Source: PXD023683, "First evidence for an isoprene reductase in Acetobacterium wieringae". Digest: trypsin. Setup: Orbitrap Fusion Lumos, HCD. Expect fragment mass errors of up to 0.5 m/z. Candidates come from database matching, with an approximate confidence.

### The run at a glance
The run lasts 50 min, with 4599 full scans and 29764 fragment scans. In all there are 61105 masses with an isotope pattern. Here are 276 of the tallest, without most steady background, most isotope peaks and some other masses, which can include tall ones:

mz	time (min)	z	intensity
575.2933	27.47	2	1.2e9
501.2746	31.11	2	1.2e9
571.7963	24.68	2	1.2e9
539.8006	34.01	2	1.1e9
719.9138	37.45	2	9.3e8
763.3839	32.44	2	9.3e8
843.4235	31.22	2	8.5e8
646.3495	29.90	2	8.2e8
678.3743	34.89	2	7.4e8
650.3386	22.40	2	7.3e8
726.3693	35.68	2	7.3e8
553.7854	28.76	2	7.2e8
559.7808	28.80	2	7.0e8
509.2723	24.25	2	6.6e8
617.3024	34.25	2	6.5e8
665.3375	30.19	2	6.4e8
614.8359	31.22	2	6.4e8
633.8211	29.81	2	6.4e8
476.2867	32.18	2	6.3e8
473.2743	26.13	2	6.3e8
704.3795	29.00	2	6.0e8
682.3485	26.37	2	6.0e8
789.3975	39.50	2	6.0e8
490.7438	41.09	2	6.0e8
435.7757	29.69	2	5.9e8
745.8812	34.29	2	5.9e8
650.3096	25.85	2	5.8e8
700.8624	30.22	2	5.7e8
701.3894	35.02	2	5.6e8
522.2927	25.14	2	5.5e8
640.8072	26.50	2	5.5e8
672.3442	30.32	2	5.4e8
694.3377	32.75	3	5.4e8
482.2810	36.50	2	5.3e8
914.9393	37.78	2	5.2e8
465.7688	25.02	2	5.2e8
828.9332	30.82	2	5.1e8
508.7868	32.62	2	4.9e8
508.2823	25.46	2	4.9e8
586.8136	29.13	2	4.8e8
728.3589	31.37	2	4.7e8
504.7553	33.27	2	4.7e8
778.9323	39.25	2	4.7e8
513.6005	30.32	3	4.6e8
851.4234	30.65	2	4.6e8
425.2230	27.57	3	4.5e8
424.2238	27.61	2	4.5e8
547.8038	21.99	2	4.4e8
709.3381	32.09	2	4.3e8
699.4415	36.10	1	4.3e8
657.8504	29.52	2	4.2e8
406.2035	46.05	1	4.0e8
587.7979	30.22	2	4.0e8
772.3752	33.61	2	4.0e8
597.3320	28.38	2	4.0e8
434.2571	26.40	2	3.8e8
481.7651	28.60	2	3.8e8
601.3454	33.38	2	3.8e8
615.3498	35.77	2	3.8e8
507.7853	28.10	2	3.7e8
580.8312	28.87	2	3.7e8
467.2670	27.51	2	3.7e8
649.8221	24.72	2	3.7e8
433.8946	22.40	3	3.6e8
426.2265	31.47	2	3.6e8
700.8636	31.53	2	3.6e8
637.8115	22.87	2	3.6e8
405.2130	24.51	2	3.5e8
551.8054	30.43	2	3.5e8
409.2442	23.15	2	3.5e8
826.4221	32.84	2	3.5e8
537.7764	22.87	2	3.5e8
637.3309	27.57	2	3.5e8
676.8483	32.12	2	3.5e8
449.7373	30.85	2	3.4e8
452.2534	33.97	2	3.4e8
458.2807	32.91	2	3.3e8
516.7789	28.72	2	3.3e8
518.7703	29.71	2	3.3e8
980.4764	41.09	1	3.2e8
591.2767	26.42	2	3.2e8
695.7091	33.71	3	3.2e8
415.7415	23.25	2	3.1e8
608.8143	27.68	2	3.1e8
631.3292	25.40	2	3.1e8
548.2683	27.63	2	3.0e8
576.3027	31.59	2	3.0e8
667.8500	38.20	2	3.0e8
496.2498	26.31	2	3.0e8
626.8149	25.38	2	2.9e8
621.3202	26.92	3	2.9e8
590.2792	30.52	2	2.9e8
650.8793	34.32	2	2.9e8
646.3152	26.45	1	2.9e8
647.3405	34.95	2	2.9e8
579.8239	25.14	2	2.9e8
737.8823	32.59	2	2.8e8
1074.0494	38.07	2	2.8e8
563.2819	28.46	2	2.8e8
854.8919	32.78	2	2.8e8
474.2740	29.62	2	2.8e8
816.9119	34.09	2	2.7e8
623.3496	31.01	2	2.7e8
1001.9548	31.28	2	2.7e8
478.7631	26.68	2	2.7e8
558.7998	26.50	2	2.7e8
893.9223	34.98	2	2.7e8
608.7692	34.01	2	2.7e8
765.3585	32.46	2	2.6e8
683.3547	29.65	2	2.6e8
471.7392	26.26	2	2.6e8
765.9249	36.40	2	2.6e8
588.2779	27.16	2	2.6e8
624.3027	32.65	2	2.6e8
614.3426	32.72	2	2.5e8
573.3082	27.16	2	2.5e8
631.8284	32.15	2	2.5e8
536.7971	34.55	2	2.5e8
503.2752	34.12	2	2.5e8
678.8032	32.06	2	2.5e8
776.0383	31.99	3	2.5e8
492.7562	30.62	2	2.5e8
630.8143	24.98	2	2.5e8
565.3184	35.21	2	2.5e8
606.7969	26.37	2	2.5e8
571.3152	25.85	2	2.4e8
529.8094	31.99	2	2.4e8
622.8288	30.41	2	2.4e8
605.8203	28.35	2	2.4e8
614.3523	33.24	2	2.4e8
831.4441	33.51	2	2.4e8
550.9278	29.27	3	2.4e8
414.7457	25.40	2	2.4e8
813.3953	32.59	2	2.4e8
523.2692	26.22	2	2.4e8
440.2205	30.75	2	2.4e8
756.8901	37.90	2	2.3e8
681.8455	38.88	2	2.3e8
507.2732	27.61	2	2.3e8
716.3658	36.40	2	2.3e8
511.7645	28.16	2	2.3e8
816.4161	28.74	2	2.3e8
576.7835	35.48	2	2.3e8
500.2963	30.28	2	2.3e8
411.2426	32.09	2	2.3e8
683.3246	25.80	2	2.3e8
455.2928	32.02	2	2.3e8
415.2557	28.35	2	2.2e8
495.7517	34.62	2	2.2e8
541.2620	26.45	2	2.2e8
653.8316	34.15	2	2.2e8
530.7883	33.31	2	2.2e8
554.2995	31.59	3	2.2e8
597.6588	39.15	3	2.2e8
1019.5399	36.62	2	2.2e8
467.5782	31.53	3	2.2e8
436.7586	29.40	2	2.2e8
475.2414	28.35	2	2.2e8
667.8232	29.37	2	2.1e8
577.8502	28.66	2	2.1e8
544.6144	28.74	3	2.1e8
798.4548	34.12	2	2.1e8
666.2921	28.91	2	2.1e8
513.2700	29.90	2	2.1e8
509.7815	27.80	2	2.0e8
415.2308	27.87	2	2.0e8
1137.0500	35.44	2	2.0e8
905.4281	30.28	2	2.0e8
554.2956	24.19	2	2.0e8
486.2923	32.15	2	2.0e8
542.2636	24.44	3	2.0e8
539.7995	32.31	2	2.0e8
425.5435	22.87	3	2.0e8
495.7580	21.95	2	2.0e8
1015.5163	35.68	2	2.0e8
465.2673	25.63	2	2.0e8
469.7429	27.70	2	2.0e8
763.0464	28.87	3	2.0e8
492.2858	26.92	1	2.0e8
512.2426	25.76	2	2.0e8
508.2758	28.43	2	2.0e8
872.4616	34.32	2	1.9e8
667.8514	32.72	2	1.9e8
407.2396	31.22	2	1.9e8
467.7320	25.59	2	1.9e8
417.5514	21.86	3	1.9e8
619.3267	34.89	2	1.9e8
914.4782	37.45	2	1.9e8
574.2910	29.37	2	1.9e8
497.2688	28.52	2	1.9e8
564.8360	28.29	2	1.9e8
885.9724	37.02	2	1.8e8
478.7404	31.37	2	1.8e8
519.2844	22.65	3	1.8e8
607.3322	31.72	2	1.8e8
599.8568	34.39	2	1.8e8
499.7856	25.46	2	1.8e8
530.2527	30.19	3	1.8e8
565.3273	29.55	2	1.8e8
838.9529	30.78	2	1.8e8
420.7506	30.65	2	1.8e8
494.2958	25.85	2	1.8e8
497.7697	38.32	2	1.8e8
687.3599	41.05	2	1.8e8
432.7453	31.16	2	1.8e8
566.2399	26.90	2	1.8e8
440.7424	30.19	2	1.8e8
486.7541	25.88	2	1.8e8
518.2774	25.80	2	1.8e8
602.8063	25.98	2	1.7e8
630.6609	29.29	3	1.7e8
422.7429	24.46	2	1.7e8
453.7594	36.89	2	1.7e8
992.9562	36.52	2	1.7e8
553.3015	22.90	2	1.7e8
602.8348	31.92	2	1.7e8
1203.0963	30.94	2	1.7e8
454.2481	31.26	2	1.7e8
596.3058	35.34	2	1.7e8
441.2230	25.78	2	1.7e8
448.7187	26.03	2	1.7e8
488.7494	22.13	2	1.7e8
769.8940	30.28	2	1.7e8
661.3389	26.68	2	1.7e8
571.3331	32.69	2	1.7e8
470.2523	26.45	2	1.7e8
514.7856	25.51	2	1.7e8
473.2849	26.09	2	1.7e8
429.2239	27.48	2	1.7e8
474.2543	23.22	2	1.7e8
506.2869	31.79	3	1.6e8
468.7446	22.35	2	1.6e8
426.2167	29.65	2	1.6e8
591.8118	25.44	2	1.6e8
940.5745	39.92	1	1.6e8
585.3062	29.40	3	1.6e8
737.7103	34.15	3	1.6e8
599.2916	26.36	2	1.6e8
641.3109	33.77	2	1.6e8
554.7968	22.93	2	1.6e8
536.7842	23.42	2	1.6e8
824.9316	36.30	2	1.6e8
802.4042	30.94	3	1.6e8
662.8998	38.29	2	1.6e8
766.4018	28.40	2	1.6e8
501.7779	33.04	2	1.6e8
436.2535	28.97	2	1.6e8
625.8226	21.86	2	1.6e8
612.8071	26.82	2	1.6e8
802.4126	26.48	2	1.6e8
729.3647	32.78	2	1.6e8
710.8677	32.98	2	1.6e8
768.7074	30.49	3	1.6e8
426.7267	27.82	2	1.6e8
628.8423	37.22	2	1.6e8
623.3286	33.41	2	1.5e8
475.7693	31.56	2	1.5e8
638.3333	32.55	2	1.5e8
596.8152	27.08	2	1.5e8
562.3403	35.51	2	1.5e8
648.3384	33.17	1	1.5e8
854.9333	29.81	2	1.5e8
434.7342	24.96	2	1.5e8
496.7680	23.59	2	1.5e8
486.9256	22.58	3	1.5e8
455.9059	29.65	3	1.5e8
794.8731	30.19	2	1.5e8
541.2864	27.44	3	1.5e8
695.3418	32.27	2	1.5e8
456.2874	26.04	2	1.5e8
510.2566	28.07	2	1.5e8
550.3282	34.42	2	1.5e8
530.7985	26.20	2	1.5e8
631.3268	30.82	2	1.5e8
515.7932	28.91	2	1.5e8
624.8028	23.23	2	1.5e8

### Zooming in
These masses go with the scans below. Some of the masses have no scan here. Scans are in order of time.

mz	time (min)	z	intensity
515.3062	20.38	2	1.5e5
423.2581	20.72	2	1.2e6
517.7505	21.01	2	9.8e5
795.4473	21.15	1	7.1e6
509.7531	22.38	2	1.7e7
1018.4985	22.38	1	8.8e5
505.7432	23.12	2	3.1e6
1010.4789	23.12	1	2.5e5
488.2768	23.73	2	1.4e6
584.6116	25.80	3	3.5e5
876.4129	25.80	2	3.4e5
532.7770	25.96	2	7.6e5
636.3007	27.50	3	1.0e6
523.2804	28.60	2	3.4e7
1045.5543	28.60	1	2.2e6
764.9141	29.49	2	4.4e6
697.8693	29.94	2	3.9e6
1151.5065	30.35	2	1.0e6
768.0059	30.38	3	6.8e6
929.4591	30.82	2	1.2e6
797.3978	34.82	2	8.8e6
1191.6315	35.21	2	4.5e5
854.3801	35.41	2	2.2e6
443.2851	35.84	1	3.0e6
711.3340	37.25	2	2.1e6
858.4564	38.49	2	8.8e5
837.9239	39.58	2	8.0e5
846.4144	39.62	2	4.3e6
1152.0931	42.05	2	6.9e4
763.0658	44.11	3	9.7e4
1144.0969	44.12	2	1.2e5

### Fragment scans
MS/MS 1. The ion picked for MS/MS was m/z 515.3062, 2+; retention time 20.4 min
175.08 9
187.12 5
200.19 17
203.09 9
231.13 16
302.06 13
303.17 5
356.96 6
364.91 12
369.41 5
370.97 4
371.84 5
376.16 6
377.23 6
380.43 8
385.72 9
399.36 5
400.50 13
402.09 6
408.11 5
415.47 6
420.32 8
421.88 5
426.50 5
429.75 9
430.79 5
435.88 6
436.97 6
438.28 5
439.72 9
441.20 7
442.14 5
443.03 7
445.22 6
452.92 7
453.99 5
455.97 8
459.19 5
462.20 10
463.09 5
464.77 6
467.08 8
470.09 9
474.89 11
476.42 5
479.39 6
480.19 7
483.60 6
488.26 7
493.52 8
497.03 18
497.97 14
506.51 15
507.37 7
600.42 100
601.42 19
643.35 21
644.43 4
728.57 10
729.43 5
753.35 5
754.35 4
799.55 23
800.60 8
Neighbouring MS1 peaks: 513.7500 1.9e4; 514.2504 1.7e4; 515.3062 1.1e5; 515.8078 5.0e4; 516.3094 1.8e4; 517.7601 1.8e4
Candidate: TEAKPSLKR, probable
Labelled peaks: 600.42 is y_5, 799.55 is y_7, 601.42 is y_5 M+1, 231.13 is b_2, 506.51 is p-H2O++, 400.50 is y_7++, 302.06 is b_3, 364.91 is y_6++, 728.57 is y_6, 175.08 is y_1, 203.09 is a_2, 800.60 is y_7 M+1, 729.43 is y_6 M+1, 399.36 is y_3-NH3

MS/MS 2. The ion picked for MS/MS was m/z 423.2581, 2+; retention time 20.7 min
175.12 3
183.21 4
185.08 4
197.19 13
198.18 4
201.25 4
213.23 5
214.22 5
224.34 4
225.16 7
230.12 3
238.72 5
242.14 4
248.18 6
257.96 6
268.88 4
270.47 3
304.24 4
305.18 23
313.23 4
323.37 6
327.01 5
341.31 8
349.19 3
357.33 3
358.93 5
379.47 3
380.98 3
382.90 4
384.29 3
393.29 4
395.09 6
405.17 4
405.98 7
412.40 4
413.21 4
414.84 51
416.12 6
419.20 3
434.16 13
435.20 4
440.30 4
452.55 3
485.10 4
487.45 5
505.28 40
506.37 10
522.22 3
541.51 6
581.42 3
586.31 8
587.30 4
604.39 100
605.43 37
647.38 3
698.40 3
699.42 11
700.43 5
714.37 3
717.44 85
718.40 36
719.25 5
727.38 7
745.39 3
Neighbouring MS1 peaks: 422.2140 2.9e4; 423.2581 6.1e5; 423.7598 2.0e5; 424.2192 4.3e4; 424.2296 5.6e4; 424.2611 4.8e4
Candidate: KLVAEGTK, confident
Labelled peaks: 604.39 is y_6, 717.44 is y_7, 505.28 is y_5, 605.43 is y_6 M+1, 718.40 is y_7 M+1, 305.18 is y_3, 434.16 is y_4, 699.42 is b_7, 506.37 is y_5 M+1, 586.31 is y_6-H2O, 341.31 is b_3, 225.16 is b_2-NH3, 248.18 is y_2, 435.20 is y_4 M+1, 242.14 is b_2, 313.23 is a_3, 412.40 is b_4, 581.42 is b_6-NH3, 230.12 is y_2-H2O

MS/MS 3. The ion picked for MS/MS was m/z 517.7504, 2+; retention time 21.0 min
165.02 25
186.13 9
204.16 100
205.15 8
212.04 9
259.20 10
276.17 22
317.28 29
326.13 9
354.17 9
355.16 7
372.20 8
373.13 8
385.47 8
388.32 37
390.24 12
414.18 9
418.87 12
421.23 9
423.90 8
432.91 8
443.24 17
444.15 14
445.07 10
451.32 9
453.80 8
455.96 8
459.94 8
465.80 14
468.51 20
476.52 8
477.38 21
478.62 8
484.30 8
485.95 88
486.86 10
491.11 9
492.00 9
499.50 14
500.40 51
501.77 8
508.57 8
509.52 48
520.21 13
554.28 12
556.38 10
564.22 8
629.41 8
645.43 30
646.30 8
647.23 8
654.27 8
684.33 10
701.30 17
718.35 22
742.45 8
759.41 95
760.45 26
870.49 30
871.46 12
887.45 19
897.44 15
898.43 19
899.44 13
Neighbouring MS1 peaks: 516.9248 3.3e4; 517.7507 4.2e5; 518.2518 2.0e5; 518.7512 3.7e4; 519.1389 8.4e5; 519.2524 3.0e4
Candidate: M[Oxidation]QNEQAIGK, confident
Labelled peaks: 204.16 is y_2, 759.41 is y_7, 388.32 is y_4, 870.49 is y_8-NH3 or b_8-H2O, 645.43 is y_6, 317.28 is y_3, 760.45 is y_7 M+1, 276.17 is b_2, 718.35 is b_6, 887.45 is y_8, 701.30 is b_6-NH3, 390.24 is b_3, 186.13 is y_2-H2O, 647.23 is b_5, 742.45 is y_7-NH3, 373.13 is b_3-NH3, 372.20 is b_3-H2O, 646.30 is y_6 M+1, 629.41 is b_5-H2O

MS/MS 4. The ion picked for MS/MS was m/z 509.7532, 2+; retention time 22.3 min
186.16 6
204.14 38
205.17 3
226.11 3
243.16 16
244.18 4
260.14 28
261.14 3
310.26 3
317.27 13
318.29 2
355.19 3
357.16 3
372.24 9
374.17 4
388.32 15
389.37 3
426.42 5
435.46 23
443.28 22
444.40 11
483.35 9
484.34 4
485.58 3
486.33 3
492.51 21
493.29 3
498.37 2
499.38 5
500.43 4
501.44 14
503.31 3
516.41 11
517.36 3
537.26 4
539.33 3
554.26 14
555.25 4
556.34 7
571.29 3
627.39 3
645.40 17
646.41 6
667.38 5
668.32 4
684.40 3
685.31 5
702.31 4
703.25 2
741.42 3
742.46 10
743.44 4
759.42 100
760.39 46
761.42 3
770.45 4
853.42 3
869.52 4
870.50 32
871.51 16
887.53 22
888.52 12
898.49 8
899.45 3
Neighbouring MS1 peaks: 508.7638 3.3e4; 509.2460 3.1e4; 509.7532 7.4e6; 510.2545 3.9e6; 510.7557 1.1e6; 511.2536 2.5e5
Compared with scan 3, the neutral mass is about 15.99 Da lighter. The peaks in common include scan 3's y_2, y_3, y_4, y_6, y_7 and y_8. Moved by the same mass: that scan's b_2 to 260.14, b_3 to 374.17, b_6 to 702.31.
Candidate: MQNEQAIGK, confident
Labelled peaks: 759.42 is y_7, 760.39 is y_7 M+1, 204.14 is y_2, 870.50 is y_8-NH3, 260.14 is b_2, 435.46 is y_8-H2O++, 887.53 is y_8, 645.40 is y_6, 243.16 is b_2-NH3, 871.51 is y_8-NH3 M+1, 388.32 is y_4, 317.27 is y_3, 888.52 is y_8 M+1, 516.41 is y_5, 742.46 is y_7-NH3, 646.41 is y_6 M+1, 186.16 is y_2-H2O, 499.38 is y_5-NH3, 685.31 is b_6-NH3, 702.31 is b_6, 869.52 is y_8-H2O, 374.17 is b_3, 743.44 is y_7-NH3 M+1, 627.39 is y_6-H2O, 503.31 is b_4, 741.42 is y_7-H2O, 517.36 is y_5 M+1, 357.16 is b_3-NH3, 389.37 is y_4 M+1, 684.40 is b_6-H2O, 703.25 is b_6 M+1, 498.37 is y_5-H2O

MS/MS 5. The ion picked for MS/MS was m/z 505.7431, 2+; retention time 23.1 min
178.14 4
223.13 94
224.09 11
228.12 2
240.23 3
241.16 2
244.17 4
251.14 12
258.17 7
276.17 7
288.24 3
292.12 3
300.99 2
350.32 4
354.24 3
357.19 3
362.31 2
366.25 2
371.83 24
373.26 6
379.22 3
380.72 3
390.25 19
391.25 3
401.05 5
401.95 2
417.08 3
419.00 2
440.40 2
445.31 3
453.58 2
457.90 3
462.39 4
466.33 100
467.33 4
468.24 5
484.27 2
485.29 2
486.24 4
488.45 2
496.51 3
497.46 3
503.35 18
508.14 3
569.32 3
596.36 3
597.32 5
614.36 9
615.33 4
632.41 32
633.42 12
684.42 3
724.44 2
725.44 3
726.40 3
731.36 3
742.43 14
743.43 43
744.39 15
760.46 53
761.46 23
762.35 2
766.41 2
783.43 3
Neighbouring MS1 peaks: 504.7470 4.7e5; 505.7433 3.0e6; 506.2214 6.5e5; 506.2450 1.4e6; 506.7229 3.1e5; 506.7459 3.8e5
Candidate: SYQEINEK, confident
Labelled peaks: 223.13 is a_2, 760.46 is y_6, 743.43 is y_6-NH3, 632.41 is y_5, 371.83 is y_6-H2O++, 761.46 is y_6 M+1, 390.25 is y_3, 503.35 is y_4, 744.39 is y_6-NH3 M+1, 742.43 is y_6-H2O, 633.42 is y_5 M+1, 251.14 is b_2, 614.36 is y_5-H2O, 276.17 is y_2, 258.17 is y_2-H2O, 373.26 is y_3-NH3, 379.22 is b_3, 391.25 is y_3 M+1, 485.29 is y_4-H2O

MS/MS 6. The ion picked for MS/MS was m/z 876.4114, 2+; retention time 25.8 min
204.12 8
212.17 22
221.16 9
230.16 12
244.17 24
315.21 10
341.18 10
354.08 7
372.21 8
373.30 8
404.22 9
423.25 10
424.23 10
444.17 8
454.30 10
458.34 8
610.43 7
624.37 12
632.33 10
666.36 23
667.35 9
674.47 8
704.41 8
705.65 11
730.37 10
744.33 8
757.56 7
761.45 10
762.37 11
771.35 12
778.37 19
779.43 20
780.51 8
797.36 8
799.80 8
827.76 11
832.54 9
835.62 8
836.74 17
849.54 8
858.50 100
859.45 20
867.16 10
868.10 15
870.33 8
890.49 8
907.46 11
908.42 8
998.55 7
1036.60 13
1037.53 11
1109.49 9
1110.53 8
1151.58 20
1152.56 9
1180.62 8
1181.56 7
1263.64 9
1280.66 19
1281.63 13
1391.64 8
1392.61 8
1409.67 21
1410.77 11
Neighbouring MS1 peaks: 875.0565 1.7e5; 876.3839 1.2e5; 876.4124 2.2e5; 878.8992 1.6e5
Candidate: GTALEEDEQLGNNHPK, confident
Labelled peaks: 244.17 is y_2, 666.36 is y_6, 212.17 is b_3-H2O, 1409.67 is y_12, 779.43 is y_7, 1151.58 is y_10, 1280.66 is y_11, 1281.63 is y_11 M+1, 1036.60 is y_9, 230.16 is b_3, 705.65 is y_12++, 1410.77 is y_12 M+1, 907.46 is y_8, 761.45 is y_7-H2O, 315.21 is a_4, 454.30 is b_5-H2O, 667.35 is y_6 M+1, 1152.56 is y_10 M+1, 1263.64 is y_11-NH3, 890.49 is y_8-NH3, 1391.64 is y_12-H2O, 780.51 is y_7 M+1, 444.17 is a_5, 797.36 is y_14++

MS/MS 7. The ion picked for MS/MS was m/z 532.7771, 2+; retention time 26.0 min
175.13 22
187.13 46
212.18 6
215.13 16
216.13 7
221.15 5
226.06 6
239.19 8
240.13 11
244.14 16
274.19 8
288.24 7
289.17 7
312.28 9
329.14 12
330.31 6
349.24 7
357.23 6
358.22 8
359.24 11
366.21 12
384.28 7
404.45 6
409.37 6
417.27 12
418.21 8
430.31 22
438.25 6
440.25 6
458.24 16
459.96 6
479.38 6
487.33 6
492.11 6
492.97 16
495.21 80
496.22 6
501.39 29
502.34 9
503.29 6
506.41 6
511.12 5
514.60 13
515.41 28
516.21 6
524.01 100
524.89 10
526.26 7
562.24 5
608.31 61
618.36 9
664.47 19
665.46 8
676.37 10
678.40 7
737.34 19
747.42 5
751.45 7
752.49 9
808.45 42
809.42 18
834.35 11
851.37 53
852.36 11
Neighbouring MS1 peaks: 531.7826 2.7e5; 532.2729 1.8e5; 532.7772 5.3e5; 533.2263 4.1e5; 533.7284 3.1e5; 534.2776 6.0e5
Candidate: QQGSYAAAIR, confident
Labelled peaks: 524.01 is p-H2O++, 808.45 is y_8, 501.39 is y_5, 175.13 is y_1, 430.31 is y_4, 664.47 is y_6, 809.42 is y_8 M+1, 359.24 is y_3, 240.13 is b_2-NH3, 502.34 is y_5 M+1, 618.36 is b_6-NH3, 665.46 is y_6 M+1, 239.19 is b_2-H2O, 751.45 is y_7, 384.28 is b_4-NH3, 288.24 is y_2

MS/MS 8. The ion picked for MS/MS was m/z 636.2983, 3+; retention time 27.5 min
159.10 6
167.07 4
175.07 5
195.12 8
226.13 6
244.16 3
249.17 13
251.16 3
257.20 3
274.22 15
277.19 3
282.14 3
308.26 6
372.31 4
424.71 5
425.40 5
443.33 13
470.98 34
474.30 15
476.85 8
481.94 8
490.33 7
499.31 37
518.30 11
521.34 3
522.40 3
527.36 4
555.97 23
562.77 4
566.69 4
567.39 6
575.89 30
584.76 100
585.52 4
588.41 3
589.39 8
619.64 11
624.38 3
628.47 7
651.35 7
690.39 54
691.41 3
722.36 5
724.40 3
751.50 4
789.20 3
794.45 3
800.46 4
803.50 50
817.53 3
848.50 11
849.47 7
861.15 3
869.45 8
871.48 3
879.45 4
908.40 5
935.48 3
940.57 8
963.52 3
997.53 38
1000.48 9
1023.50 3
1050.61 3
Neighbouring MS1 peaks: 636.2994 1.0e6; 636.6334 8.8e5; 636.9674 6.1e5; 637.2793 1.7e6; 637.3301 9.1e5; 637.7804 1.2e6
Candidate: WSGPVNESSDPYDTPKK, probable
Labelled peaks: 499.31 is a_5, 274.22 is b_2, 848.50 is y_7, 849.47 is y_7 M+1, 751.50 is y_6, 372.31 is y_3, 527.36 is b_5, 861.15 is y_16++, 588.41 is y_5, 1050.61 is y_9, 963.52 is y_8

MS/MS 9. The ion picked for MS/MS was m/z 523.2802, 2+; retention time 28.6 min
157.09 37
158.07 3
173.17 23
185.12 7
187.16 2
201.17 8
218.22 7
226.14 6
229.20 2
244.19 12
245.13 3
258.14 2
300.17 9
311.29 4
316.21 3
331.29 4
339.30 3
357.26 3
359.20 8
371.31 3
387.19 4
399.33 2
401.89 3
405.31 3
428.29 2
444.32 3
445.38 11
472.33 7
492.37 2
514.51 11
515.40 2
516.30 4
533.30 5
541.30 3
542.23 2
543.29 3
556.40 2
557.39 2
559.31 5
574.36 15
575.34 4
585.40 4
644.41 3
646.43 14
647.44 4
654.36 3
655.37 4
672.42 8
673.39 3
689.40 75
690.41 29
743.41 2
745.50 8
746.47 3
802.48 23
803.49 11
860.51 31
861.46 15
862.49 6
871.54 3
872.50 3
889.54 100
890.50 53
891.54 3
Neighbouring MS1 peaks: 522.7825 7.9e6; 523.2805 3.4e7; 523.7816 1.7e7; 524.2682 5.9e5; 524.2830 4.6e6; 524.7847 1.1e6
Candidate: GVSLDENIAK, confident
Labelled peaks: 889.54 is y_8, 689.40 is y_6, 890.50 is y_8 M+1, 157.09 is b_2, 690.41 is y_6 M+1, 802.48 is y_7, 574.36 is y_5, 244.19 is b_3, 514.51 is p-H2O++, 445.38 is y_4, 803.49 is y_7 M+1, 201.17 is y_2-NH3, 672.42 is y_6-NH3, 218.22 is y_2, 472.33 is b_5, 226.14 is b_3-H2O, 575.34 is y_5 M+1, 331.29 is y_3, 339.30 is b_4-H2O, 872.50 is y_8-NH3, 673.39 is y_6-NH3 M+1, 444.32 is a_5, 357.26 is b_4, 557.39 is y_5-NH3, 428.29 is y_4-NH3, 556.40 is y_5-H2O

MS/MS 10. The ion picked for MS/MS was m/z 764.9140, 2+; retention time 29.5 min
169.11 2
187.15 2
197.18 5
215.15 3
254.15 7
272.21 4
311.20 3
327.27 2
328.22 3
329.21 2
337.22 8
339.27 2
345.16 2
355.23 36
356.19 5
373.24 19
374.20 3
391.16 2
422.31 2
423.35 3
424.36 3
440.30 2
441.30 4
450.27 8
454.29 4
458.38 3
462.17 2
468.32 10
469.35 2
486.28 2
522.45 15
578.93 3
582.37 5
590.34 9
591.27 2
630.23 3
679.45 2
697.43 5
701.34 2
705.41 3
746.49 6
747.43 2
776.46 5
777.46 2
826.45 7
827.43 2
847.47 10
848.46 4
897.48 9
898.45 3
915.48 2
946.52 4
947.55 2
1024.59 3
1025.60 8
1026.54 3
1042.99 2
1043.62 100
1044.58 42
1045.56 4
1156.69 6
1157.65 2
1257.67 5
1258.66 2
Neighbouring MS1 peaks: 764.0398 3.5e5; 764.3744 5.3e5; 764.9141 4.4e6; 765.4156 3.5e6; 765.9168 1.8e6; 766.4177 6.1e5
Candidate: GTITIPVAADKDEAK, confident
Labelled peaks: 1043.62 is y_10, 1044.58 is y_10 M+1, 355.23 is b_4-H2O, 373.24 is b_4, 522.45 is y_10++, 468.32 is b_5-H2O, 847.47 is y_8, 590.34 is y_5, 1025.60 is y_10-H2O, 254.15 is b_3-H2O, 1156.69 is y_11, 1257.67 is y_12, 776.46 is y_7, 848.46 is y_8 M+1, 946.52 is y_9, 272.21 is b_3, 705.41 is y_6, 578.93 is y_11++, 374.20 is b_4 M+1, 424.36 is y_8++, 458.38 is a_5, 1157.65 is y_11 M+1, 591.27 is y_5 M+1, 1258.66 is y_12 M+1, 486.28 is b_5, 462.17 is y_4, 777.46 is y_7 M+1, 947.55 is y_9 M+1

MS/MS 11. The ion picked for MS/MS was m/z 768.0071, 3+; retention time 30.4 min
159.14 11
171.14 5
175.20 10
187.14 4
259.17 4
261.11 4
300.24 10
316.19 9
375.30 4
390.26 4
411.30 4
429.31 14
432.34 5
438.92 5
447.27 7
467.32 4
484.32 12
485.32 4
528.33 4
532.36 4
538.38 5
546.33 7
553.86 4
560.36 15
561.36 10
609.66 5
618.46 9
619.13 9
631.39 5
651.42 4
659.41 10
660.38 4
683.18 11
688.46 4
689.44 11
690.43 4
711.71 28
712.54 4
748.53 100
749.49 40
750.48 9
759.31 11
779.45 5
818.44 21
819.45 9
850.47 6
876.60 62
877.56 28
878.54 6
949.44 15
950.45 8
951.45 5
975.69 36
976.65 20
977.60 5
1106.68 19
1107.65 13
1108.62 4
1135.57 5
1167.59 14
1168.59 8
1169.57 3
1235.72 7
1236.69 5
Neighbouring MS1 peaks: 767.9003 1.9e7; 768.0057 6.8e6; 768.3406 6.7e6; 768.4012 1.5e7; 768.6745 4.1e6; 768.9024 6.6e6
Candidate: LGEVHDGAATTDWMEQEQER, confident
Labelled peaks: 711.71 is y_18+++, 818.44 is y_6, 949.44 is y_7, 1167.59 is b_12, 159.14 is immonium W, 689.44 is y_5, 561.36 is y_4, 175.20 is y_1, 300.24 is b_3, 819.45 is y_6 M+1, 950.45 is y_7 M+1, 1168.59 is b_12 M+1, 850.47 is b_9, 1135.57 is y_8, 779.45 is b_8, 171.14 is b_2, 432.34 is y_3, 651.42 is b_6, 467.32 is b_10-H2O++, 390.26 is b_8++

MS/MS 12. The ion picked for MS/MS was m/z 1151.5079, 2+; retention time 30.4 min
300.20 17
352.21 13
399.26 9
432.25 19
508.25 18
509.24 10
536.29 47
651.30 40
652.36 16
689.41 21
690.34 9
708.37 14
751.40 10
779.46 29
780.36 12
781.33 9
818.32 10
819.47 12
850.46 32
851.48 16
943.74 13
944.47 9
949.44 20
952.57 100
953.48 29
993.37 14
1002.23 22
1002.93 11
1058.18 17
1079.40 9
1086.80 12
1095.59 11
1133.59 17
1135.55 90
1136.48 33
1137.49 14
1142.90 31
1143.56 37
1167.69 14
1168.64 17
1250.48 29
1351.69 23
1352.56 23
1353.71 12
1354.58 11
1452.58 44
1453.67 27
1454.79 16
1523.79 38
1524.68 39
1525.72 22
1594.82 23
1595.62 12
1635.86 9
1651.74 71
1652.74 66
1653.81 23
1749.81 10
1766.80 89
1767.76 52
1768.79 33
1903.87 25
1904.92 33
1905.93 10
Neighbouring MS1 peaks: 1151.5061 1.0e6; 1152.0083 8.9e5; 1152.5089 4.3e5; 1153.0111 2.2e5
Same neutral mass as scan 11, at another charge and at about the same time. Recurring here: that scan's b_8, b_9, b_12, y_3, y_5, y_6, y_7 and y_8.
Candidate: LGEVHDGAATTDWMEQEQER, confident
Labelled peaks: 952.57 is y_16++, 1135.55 is y_8, 1766.80 is y_15, 1651.74 is y_14, 1652.74 is y_14 M+1, 1767.76 is y_15 M+1, 536.29 is b_5, 1452.58 is y_11, 651.30 is b_6, 1524.68 is y_12 M+1, 1523.79 is y_12, 1136.48 is y_8 M+1, 1904.92 is y_16 M+1, 850.46 is b_9, 1142.90 is p-H2O++, 779.46 is b_8, 1250.48 is y_9, 1453.67 is y_11 M+1, 1903.87 is y_16, 1351.69 is y_10, 1594.82 is y_13, 1352.56 is y_10 M+1, 1002.23 is y_17++, 689.41 is y_5, 949.44 is y_7, 432.25 is y_3, 508.25 is a_5, 300.20 is b_3, 652.36 is b_6 M+1, 851.48 is b_9 M+1, 708.37 is b_7, 1167.69 is b_12, 780.36 is b_8 M+1, 1353.71 is b_13, 1354.58 is b_13 M+1, 818.32 is y_6, 751.40 is a_8, 1749.81 is y_15-NH3, 399.26 is b_4

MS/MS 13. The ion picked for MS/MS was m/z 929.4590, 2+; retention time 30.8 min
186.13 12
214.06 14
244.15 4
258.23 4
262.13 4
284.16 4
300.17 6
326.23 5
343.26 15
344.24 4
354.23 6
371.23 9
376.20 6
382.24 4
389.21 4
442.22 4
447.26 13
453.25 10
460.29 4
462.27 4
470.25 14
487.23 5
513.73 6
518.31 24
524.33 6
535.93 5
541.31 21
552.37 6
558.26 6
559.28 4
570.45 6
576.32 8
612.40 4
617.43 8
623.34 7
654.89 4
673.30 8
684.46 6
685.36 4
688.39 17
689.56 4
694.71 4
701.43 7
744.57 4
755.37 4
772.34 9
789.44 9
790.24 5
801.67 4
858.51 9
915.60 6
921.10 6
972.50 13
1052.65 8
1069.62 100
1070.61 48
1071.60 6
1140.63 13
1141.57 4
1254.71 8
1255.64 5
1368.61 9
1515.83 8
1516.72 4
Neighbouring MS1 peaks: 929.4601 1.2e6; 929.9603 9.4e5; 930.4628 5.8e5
Candidate: NVEFNNAPGGGIAVAGNEK, confident
Labelled peaks: 1069.62 is y_12, 1070.61 is y_12 M+1, 518.31 is y_5, 688.39 is y_7, 343.26 is b_3, 214.06 is b_2, 447.26 is y_4, 972.50 is y_11, 1140.63 is y_13, 186.13 is a_2, 858.51 is y_9, 772.34 is b_7-NH3, 789.44 is b_7, 1368.61 is y_15, 1254.71 is y_14, 617.43 is y_6, 1515.83 is y_16, 576.32 is a_5, 1052.65 is y_12-NH3, 701.43 is b_6-NH3, 915.60 is y_10, 326.23 is b_3-NH3, 1255.64 is y_14 M+1, 462.27 is a_4, 1141.57 is y_13 M+1, 258.23 is y_2-H2O, 689.56 is y_7 M+1, 1516.72 is y_16 M+1

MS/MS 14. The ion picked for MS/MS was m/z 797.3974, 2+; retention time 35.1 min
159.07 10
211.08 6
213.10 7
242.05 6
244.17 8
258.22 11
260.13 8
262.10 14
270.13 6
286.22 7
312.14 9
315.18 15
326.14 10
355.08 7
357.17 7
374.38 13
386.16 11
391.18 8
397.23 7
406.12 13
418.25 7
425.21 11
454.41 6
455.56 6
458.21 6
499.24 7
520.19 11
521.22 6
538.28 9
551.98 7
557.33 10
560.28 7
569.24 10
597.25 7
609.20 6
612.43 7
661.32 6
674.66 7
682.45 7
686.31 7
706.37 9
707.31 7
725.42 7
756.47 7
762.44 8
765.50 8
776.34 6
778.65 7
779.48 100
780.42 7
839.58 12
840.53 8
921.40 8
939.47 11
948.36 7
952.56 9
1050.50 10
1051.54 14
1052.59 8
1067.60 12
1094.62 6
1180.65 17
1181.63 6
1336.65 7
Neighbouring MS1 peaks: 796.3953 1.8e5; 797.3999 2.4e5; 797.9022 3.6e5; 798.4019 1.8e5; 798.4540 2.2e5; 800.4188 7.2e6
Candidate: WAGVLQQELGSDYK, probable; else WAGVLQQELGSYDK, unlikely
Two adjacent residues could be the other way round.
Labelled peaks (best match): 1180.65 is y_10, 315.18 is b_3, 406.12 is y_7++, 1067.60 is y_9, 939.47 is y_8, 425.21 is y_3, 258.22 is b_2, 386.16 is a_4, 1050.50 is y_9-NH3, 569.24 is y_5, 921.40 is y_8-H2O, 765.50 is b_7-H2O, 682.45 is y_6, 499.24 is a_5, 1336.65 is y_12, 1181.63 is y_10 M+1

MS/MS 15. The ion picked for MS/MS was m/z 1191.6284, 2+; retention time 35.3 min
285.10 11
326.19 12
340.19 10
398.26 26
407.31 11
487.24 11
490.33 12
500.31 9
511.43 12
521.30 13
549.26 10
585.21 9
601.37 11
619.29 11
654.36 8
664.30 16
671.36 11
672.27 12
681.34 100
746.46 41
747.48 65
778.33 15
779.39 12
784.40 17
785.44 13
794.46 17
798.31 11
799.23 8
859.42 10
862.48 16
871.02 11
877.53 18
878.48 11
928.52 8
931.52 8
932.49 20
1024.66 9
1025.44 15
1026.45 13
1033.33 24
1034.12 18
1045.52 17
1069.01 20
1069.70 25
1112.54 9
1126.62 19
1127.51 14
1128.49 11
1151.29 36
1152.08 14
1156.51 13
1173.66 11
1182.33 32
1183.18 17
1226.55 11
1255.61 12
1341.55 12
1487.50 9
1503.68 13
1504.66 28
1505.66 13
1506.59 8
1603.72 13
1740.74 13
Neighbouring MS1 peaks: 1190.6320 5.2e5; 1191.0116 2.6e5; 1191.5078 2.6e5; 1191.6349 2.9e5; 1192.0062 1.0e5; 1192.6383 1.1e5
Candidate: no peptide assigned

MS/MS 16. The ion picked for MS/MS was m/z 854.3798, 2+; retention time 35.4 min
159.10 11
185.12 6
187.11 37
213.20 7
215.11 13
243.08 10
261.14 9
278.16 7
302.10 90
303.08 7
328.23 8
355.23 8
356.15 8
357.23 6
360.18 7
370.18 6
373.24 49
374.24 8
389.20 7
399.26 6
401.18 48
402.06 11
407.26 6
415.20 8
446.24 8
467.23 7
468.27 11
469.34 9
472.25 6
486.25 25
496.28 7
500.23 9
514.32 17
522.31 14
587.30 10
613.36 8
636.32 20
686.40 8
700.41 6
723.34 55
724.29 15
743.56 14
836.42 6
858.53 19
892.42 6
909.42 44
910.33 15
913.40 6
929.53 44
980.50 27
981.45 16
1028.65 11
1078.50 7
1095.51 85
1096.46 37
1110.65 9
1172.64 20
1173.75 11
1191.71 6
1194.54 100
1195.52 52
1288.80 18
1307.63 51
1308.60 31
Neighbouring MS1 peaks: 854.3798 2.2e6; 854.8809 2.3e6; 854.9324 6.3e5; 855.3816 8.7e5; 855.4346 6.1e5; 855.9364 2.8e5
Candidate: GEDVIVDAWSNDEMK, confident
Labelled peaks: 1194.54 is y_10, 302.10 is b_3, 1095.51 is y_9, 723.34 is y_6, 1195.52 is y_10 M+1, 1307.63 is y_11, 373.24 is a_4, 401.18 is b_4, 909.42 is y_7, 1096.46 is y_9 M+1, 187.11 is b_2, 1308.60 is y_11 M+1, 980.50 is y_8, 486.25 is a_5, 636.32 is y_5, 514.32 is b_5, 981.45 is y_8 M+1, 724.29 is y_6 M+1, 910.33 is y_7 M+1, 522.31 is y_4, 402.06 is b_4 M+1, 261.14 is y_2-NH3, 446.24 is y_7-H2O++, 613.36 is b_6, 389.20 is y_3-H2O, 1078.50 is y_9-NH3, 278.16 is y_2, 496.28 is b_5-H2O, 407.26 is y_3, 700.41 is a_7, 892.42 is y_7-NH3

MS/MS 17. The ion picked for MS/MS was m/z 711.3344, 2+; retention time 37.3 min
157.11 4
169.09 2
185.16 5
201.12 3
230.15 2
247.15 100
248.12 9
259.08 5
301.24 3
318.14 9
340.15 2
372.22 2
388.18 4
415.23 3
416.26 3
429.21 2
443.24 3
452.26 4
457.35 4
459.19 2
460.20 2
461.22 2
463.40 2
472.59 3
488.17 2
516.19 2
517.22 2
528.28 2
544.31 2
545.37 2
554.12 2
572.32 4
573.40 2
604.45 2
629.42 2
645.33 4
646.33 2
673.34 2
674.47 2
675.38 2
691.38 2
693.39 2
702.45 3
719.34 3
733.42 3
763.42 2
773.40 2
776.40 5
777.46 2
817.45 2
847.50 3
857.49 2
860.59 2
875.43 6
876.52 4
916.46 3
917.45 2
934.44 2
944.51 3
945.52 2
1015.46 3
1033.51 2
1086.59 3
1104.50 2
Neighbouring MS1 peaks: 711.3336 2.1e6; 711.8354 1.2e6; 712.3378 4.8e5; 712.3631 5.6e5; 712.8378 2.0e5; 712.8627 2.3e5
Candidate: ALEEEFGVSAAAPM, confident
Labelled peaks: 247.15 is y_2, 318.14 is y_3, 875.43 is b_8, 776.40 is b_7, 185.16 is b_2, 572.32 is b_5, 157.11 is a_2, 876.52 is b_8 M+1, 944.51 is b_9-H2O, 1015.46 is b_10-H2O, 719.34 is b_6, 415.23 is a_4, 443.24 is b_4, 1086.59 is b_11-H2O, 691.38 is a_6, 544.31 is a_5, 1104.50 is b_11, 460.20 is y_5, 934.44 is a_9, 945.52 is b_9-H2O M+1, 1033.51 is b_10, 777.46 is b_7 M+1, 573.40 is b_5 M+1

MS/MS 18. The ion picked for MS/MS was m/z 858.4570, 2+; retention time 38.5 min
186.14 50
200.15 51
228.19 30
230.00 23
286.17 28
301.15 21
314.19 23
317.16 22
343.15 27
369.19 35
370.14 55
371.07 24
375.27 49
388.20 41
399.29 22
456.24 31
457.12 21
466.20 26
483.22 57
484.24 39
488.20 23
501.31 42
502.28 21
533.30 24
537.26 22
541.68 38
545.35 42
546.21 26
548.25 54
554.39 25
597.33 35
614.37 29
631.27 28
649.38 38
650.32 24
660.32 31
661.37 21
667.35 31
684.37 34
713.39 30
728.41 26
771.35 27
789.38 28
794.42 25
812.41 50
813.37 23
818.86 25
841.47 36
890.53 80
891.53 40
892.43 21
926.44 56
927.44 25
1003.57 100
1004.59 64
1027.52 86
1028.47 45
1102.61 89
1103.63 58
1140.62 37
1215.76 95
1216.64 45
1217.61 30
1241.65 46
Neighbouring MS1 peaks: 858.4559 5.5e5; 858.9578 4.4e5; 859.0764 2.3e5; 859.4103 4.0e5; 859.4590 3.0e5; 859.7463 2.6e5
Candidate: NADSILVLTEDGIVEK, confident
Labelled peaks: 1003.57 is y_9, 1215.76 is y_11, 1102.61 is y_10, 890.53 is y_8, 1004.59 is y_9 M+1, 1103.63 is y_10 M+1, 483.22 is b_5-H2O, 370.14 is b_4-H2O, 186.14 is b_2, 375.27 is y_3, 1216.64 is y_11 M+1, 545.35 is y_5, 501.31 is b_5, 388.20 is b_4, 891.53 is y_8 M+1, 597.33 is b_6-NH3, 660.32 is y_6, 713.39 is b_7, 614.37 is b_6, 789.38 is y_7, 771.35 is y_7-H2O, 301.15 is b_3

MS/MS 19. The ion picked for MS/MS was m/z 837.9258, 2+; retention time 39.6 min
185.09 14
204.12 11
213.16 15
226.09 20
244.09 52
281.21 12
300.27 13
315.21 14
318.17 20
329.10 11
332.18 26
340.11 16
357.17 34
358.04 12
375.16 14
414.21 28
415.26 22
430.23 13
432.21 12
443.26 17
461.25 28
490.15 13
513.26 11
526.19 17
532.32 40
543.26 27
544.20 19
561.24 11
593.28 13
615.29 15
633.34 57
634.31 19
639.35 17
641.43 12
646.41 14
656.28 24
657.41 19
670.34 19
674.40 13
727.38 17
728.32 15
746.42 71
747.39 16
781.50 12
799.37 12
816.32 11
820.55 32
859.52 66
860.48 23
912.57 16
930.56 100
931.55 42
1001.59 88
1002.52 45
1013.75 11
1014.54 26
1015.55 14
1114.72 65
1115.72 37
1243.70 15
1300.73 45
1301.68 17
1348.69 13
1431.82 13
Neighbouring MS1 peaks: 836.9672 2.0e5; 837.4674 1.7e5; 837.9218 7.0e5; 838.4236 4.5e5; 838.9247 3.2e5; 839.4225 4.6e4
Candidate: ENMGELAALLTAEQGK, confident
Labelled peaks: 930.56 is y_9, 1001.59 is y_10, 746.42 is y_7, 859.52 is y_8, 1114.72 is y_11, 633.34 is y_6, 244.09 is b_2, 1002.52 is y_10 M+1, 1300.73 is y_13, 931.55 is y_9 M+1, 532.32 is y_5, 1115.72 is y_11 M+1, 357.17 is b_3-H2O, 414.21 is b_4-H2O, 461.25 is y_4, 543.26 is b_5-H2O, 332.18 is y_3, 1014.54 is a_10, 656.28 is b_6-H2O, 860.48 is y_8 M+1, 226.09 is b_2-H2O, 634.31 is y_6 M+1, 727.38 is b_7-H2O, 443.26 is y_4-H2O, 1301.68 is y_13 M+1, 747.39 is y_7 M+1, 912.57 is y_9-H2O, 615.29 is y_6-H2O, 1243.70 is y_12, 315.21 is y_3-NH3, 375.16 is b_3, 430.23 is y_8++, 674.40 is b_6, 1431.82 is y_14, 432.21 is b_4, 799.37 is b_8-NH3, 561.24 is b_5, 816.32 is b_8, 204.12 is y_2

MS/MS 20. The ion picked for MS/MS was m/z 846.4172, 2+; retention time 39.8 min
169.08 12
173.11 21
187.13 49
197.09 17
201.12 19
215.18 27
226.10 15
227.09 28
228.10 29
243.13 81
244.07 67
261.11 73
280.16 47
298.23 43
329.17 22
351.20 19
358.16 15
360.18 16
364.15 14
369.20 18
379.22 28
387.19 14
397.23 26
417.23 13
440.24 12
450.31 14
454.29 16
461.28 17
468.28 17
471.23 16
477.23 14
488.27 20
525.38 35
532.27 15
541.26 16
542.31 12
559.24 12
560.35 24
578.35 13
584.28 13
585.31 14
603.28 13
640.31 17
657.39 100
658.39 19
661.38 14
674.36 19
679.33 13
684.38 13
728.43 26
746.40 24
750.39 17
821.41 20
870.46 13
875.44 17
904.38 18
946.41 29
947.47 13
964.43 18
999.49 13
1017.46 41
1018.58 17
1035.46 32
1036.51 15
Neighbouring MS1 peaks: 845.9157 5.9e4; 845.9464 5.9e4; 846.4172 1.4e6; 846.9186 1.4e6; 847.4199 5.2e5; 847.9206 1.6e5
Candidate: TIFDTWEAAPVTVQN, confident
Labelled peaks: 657.39 is y_6, 243.13 is y_2-H2O, 261.11 is y_2, 187.13 is a_2, 1017.46 is b_9-H2O, 1035.46 is b_9, 946.41 is b_8-H2O, 215.18 is b_2, 728.43 is y_7, 560.35 is y_5 or b_5-H2O, 746.40 is b_6-H2O, 658.39 is y_6 M+1, 964.43 is b_8, 875.44 is b_7-H2O, 1018.58 is b_9-H2O M+1, 640.31 is y_6-NH3, 461.28 is y_4, 197.09 is b_2-H2O, 360.18 is y_3, 1036.51 is b_9 M+1, 477.23 is b_4, 947.47 is b_8-H2O M+1, 578.35 is b_5

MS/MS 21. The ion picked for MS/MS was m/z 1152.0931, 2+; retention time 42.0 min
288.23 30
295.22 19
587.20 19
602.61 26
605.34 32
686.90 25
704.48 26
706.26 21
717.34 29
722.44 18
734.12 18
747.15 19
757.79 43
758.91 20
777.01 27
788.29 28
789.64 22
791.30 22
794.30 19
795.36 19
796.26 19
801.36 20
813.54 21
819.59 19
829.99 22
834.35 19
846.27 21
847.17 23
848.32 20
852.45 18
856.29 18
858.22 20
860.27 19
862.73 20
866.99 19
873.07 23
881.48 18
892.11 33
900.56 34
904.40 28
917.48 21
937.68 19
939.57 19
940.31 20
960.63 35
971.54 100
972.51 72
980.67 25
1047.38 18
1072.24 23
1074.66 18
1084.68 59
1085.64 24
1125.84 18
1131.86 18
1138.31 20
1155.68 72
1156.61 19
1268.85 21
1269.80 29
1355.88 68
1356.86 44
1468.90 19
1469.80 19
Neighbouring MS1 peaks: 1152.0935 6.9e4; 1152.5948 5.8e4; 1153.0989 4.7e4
Candidate: EVDGGM[Oxidation]ETLSLALPAVVTTDLR, confident
Labelled peaks: 971.54 is y_9, 972.51 is y_9 M+1, 1155.68 is y_11, 1355.88 is y_13, 1084.68 is y_10, 1356.86 is y_13 M+1, 605.34 is y_5, 288.23 is y_2, 704.48 is y_6, 980.67 is y_19++, 1085.64 is y_10 M+1, 706.26 is a_7, 1268.85 is y_12, 1468.90 is y_14, 1156.61 is y_11 M+1, 587.20 is b_6-H2O, 1469.80 is y_14 M+1

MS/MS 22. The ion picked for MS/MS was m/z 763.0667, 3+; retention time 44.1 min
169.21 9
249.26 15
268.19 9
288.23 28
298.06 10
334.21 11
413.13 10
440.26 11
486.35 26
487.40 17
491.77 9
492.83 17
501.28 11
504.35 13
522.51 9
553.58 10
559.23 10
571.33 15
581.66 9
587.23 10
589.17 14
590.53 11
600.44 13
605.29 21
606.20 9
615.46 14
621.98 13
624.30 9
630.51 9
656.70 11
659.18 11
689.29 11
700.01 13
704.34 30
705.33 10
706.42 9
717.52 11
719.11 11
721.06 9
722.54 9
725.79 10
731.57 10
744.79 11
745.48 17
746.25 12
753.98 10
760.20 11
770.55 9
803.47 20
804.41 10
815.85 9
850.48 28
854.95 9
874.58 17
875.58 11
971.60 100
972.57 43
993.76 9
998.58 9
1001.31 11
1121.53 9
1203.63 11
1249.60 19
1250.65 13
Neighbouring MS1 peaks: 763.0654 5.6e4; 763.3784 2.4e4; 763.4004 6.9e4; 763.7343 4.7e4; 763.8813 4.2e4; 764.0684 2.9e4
Compared with scan 21, the neutral mass is about 15.99 Da lighter. The peaks in common include scan 21's y_2, y_5, y_6 and y_9.
Candidate: EVDGGMETLSLALPAVVTTDLR, probable
Labelled peaks: 971.60 is y_9, 704.34 is y_6, 288.23 is y_2, 850.48 is y_16++, 486.35 is y_9++ or y_4-H2O, 605.29 is y_5, 803.47 is y_7, 874.58 is y_8, 571.33 is b_6-H2O, 589.17 is b_6, 504.35 is y_4, 440.26 is b_5-H2O, 1203.63 is b_12, 875.58 is y_8 M+1, 659.18 is b_13++, 705.33 is y_6 M+1, 804.41 is y_7 M+1, 606.20 is y_5 M+1

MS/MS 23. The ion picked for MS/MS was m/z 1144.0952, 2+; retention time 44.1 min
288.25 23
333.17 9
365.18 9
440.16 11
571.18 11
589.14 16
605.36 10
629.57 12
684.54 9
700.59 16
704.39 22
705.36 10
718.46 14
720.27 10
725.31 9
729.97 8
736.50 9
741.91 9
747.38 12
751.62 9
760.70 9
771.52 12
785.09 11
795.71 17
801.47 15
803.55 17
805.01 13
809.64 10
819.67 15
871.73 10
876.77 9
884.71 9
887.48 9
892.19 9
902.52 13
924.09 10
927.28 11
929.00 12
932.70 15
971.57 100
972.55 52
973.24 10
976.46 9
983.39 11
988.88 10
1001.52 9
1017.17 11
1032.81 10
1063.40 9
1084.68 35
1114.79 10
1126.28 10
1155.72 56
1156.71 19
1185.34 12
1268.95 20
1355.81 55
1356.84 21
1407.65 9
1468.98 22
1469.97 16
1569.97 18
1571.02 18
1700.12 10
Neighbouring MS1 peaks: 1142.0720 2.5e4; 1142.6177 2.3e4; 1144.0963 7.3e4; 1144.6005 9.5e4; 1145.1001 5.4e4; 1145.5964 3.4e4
Same neutral mass as scan 22, at another charge and at about the same time. Recurring here: that scan's b_6, y_2, y_5, y_6, y_7 and y_9.
Candidate: EVDGGMETLSLALPAVVTTDLR, confident
Labelled peaks: 971.57 is y_9, 1155.72 is y_11, 1355.81 is y_13, 972.55 is y_9 M+1, 1084.68 is y_10, 288.25 is y_2, 704.39 is y_6, 1468.98 is y_14, 1356.84 is y_13 M+1, 1268.95 is y_12, 1156.71 is y_11 M+1, 1569.97 is y_15, 1571.02 is y_15 M+1, 803.55 is y_7, 1469.97 is y_14 M+1, 589.14 is b_6, 718.46 is b_7, 571.18 is b_6-H2O, 440.16 is b_5-H2O, 605.36 is y_5, 705.36 is y_6 M+1, 1001.52 is b_10-H2O

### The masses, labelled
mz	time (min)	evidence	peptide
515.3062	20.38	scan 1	TEAKPSLKR
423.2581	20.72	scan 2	KLVAEGTK
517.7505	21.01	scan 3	M[Oxidation]QNEQAIGK
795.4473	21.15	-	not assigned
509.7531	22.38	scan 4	MQNEQAIGK
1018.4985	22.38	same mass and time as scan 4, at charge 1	MQNEQAIGK
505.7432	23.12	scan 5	SYQEINEK
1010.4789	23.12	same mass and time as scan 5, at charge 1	SYQEINEK
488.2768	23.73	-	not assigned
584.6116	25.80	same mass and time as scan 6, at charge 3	GTALEEDEQLGNNHPK
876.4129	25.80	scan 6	GTALEEDEQLGNNHPK
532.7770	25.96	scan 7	QQGSYAAAIR
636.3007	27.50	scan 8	WSGPVNESSDPYDTPKK
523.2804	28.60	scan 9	GVSLDENIAK
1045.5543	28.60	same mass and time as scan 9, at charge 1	GVSLDENIAK
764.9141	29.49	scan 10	GTITIPVAADKDEAK
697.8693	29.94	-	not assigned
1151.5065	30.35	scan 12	LGEVHDGAATTDWMEQEQER
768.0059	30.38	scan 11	LGEVHDGAATTDWMEQEQER
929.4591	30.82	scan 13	NVEFNNAPGGGIAVAGNEK
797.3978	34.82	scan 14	WAGVLQQELGSDYK
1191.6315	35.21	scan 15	not assigned
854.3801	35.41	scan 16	GEDVIVDAWSNDEMK
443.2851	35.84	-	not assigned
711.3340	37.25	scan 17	ALEEEFGVSAAAPM
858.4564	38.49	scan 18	NADSILVLTEDGIVEK
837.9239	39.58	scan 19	ENMGELAALLTAEQGK
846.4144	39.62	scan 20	TIFDTWEAAPVTVQN
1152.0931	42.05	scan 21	EVDGGM[Oxidation]ETLSLALPAVVTTDLR
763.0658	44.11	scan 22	EVDGGMETLSLALPAVVTTDLR
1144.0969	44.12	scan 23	EVDGGMETLSLALPAVVTTDLR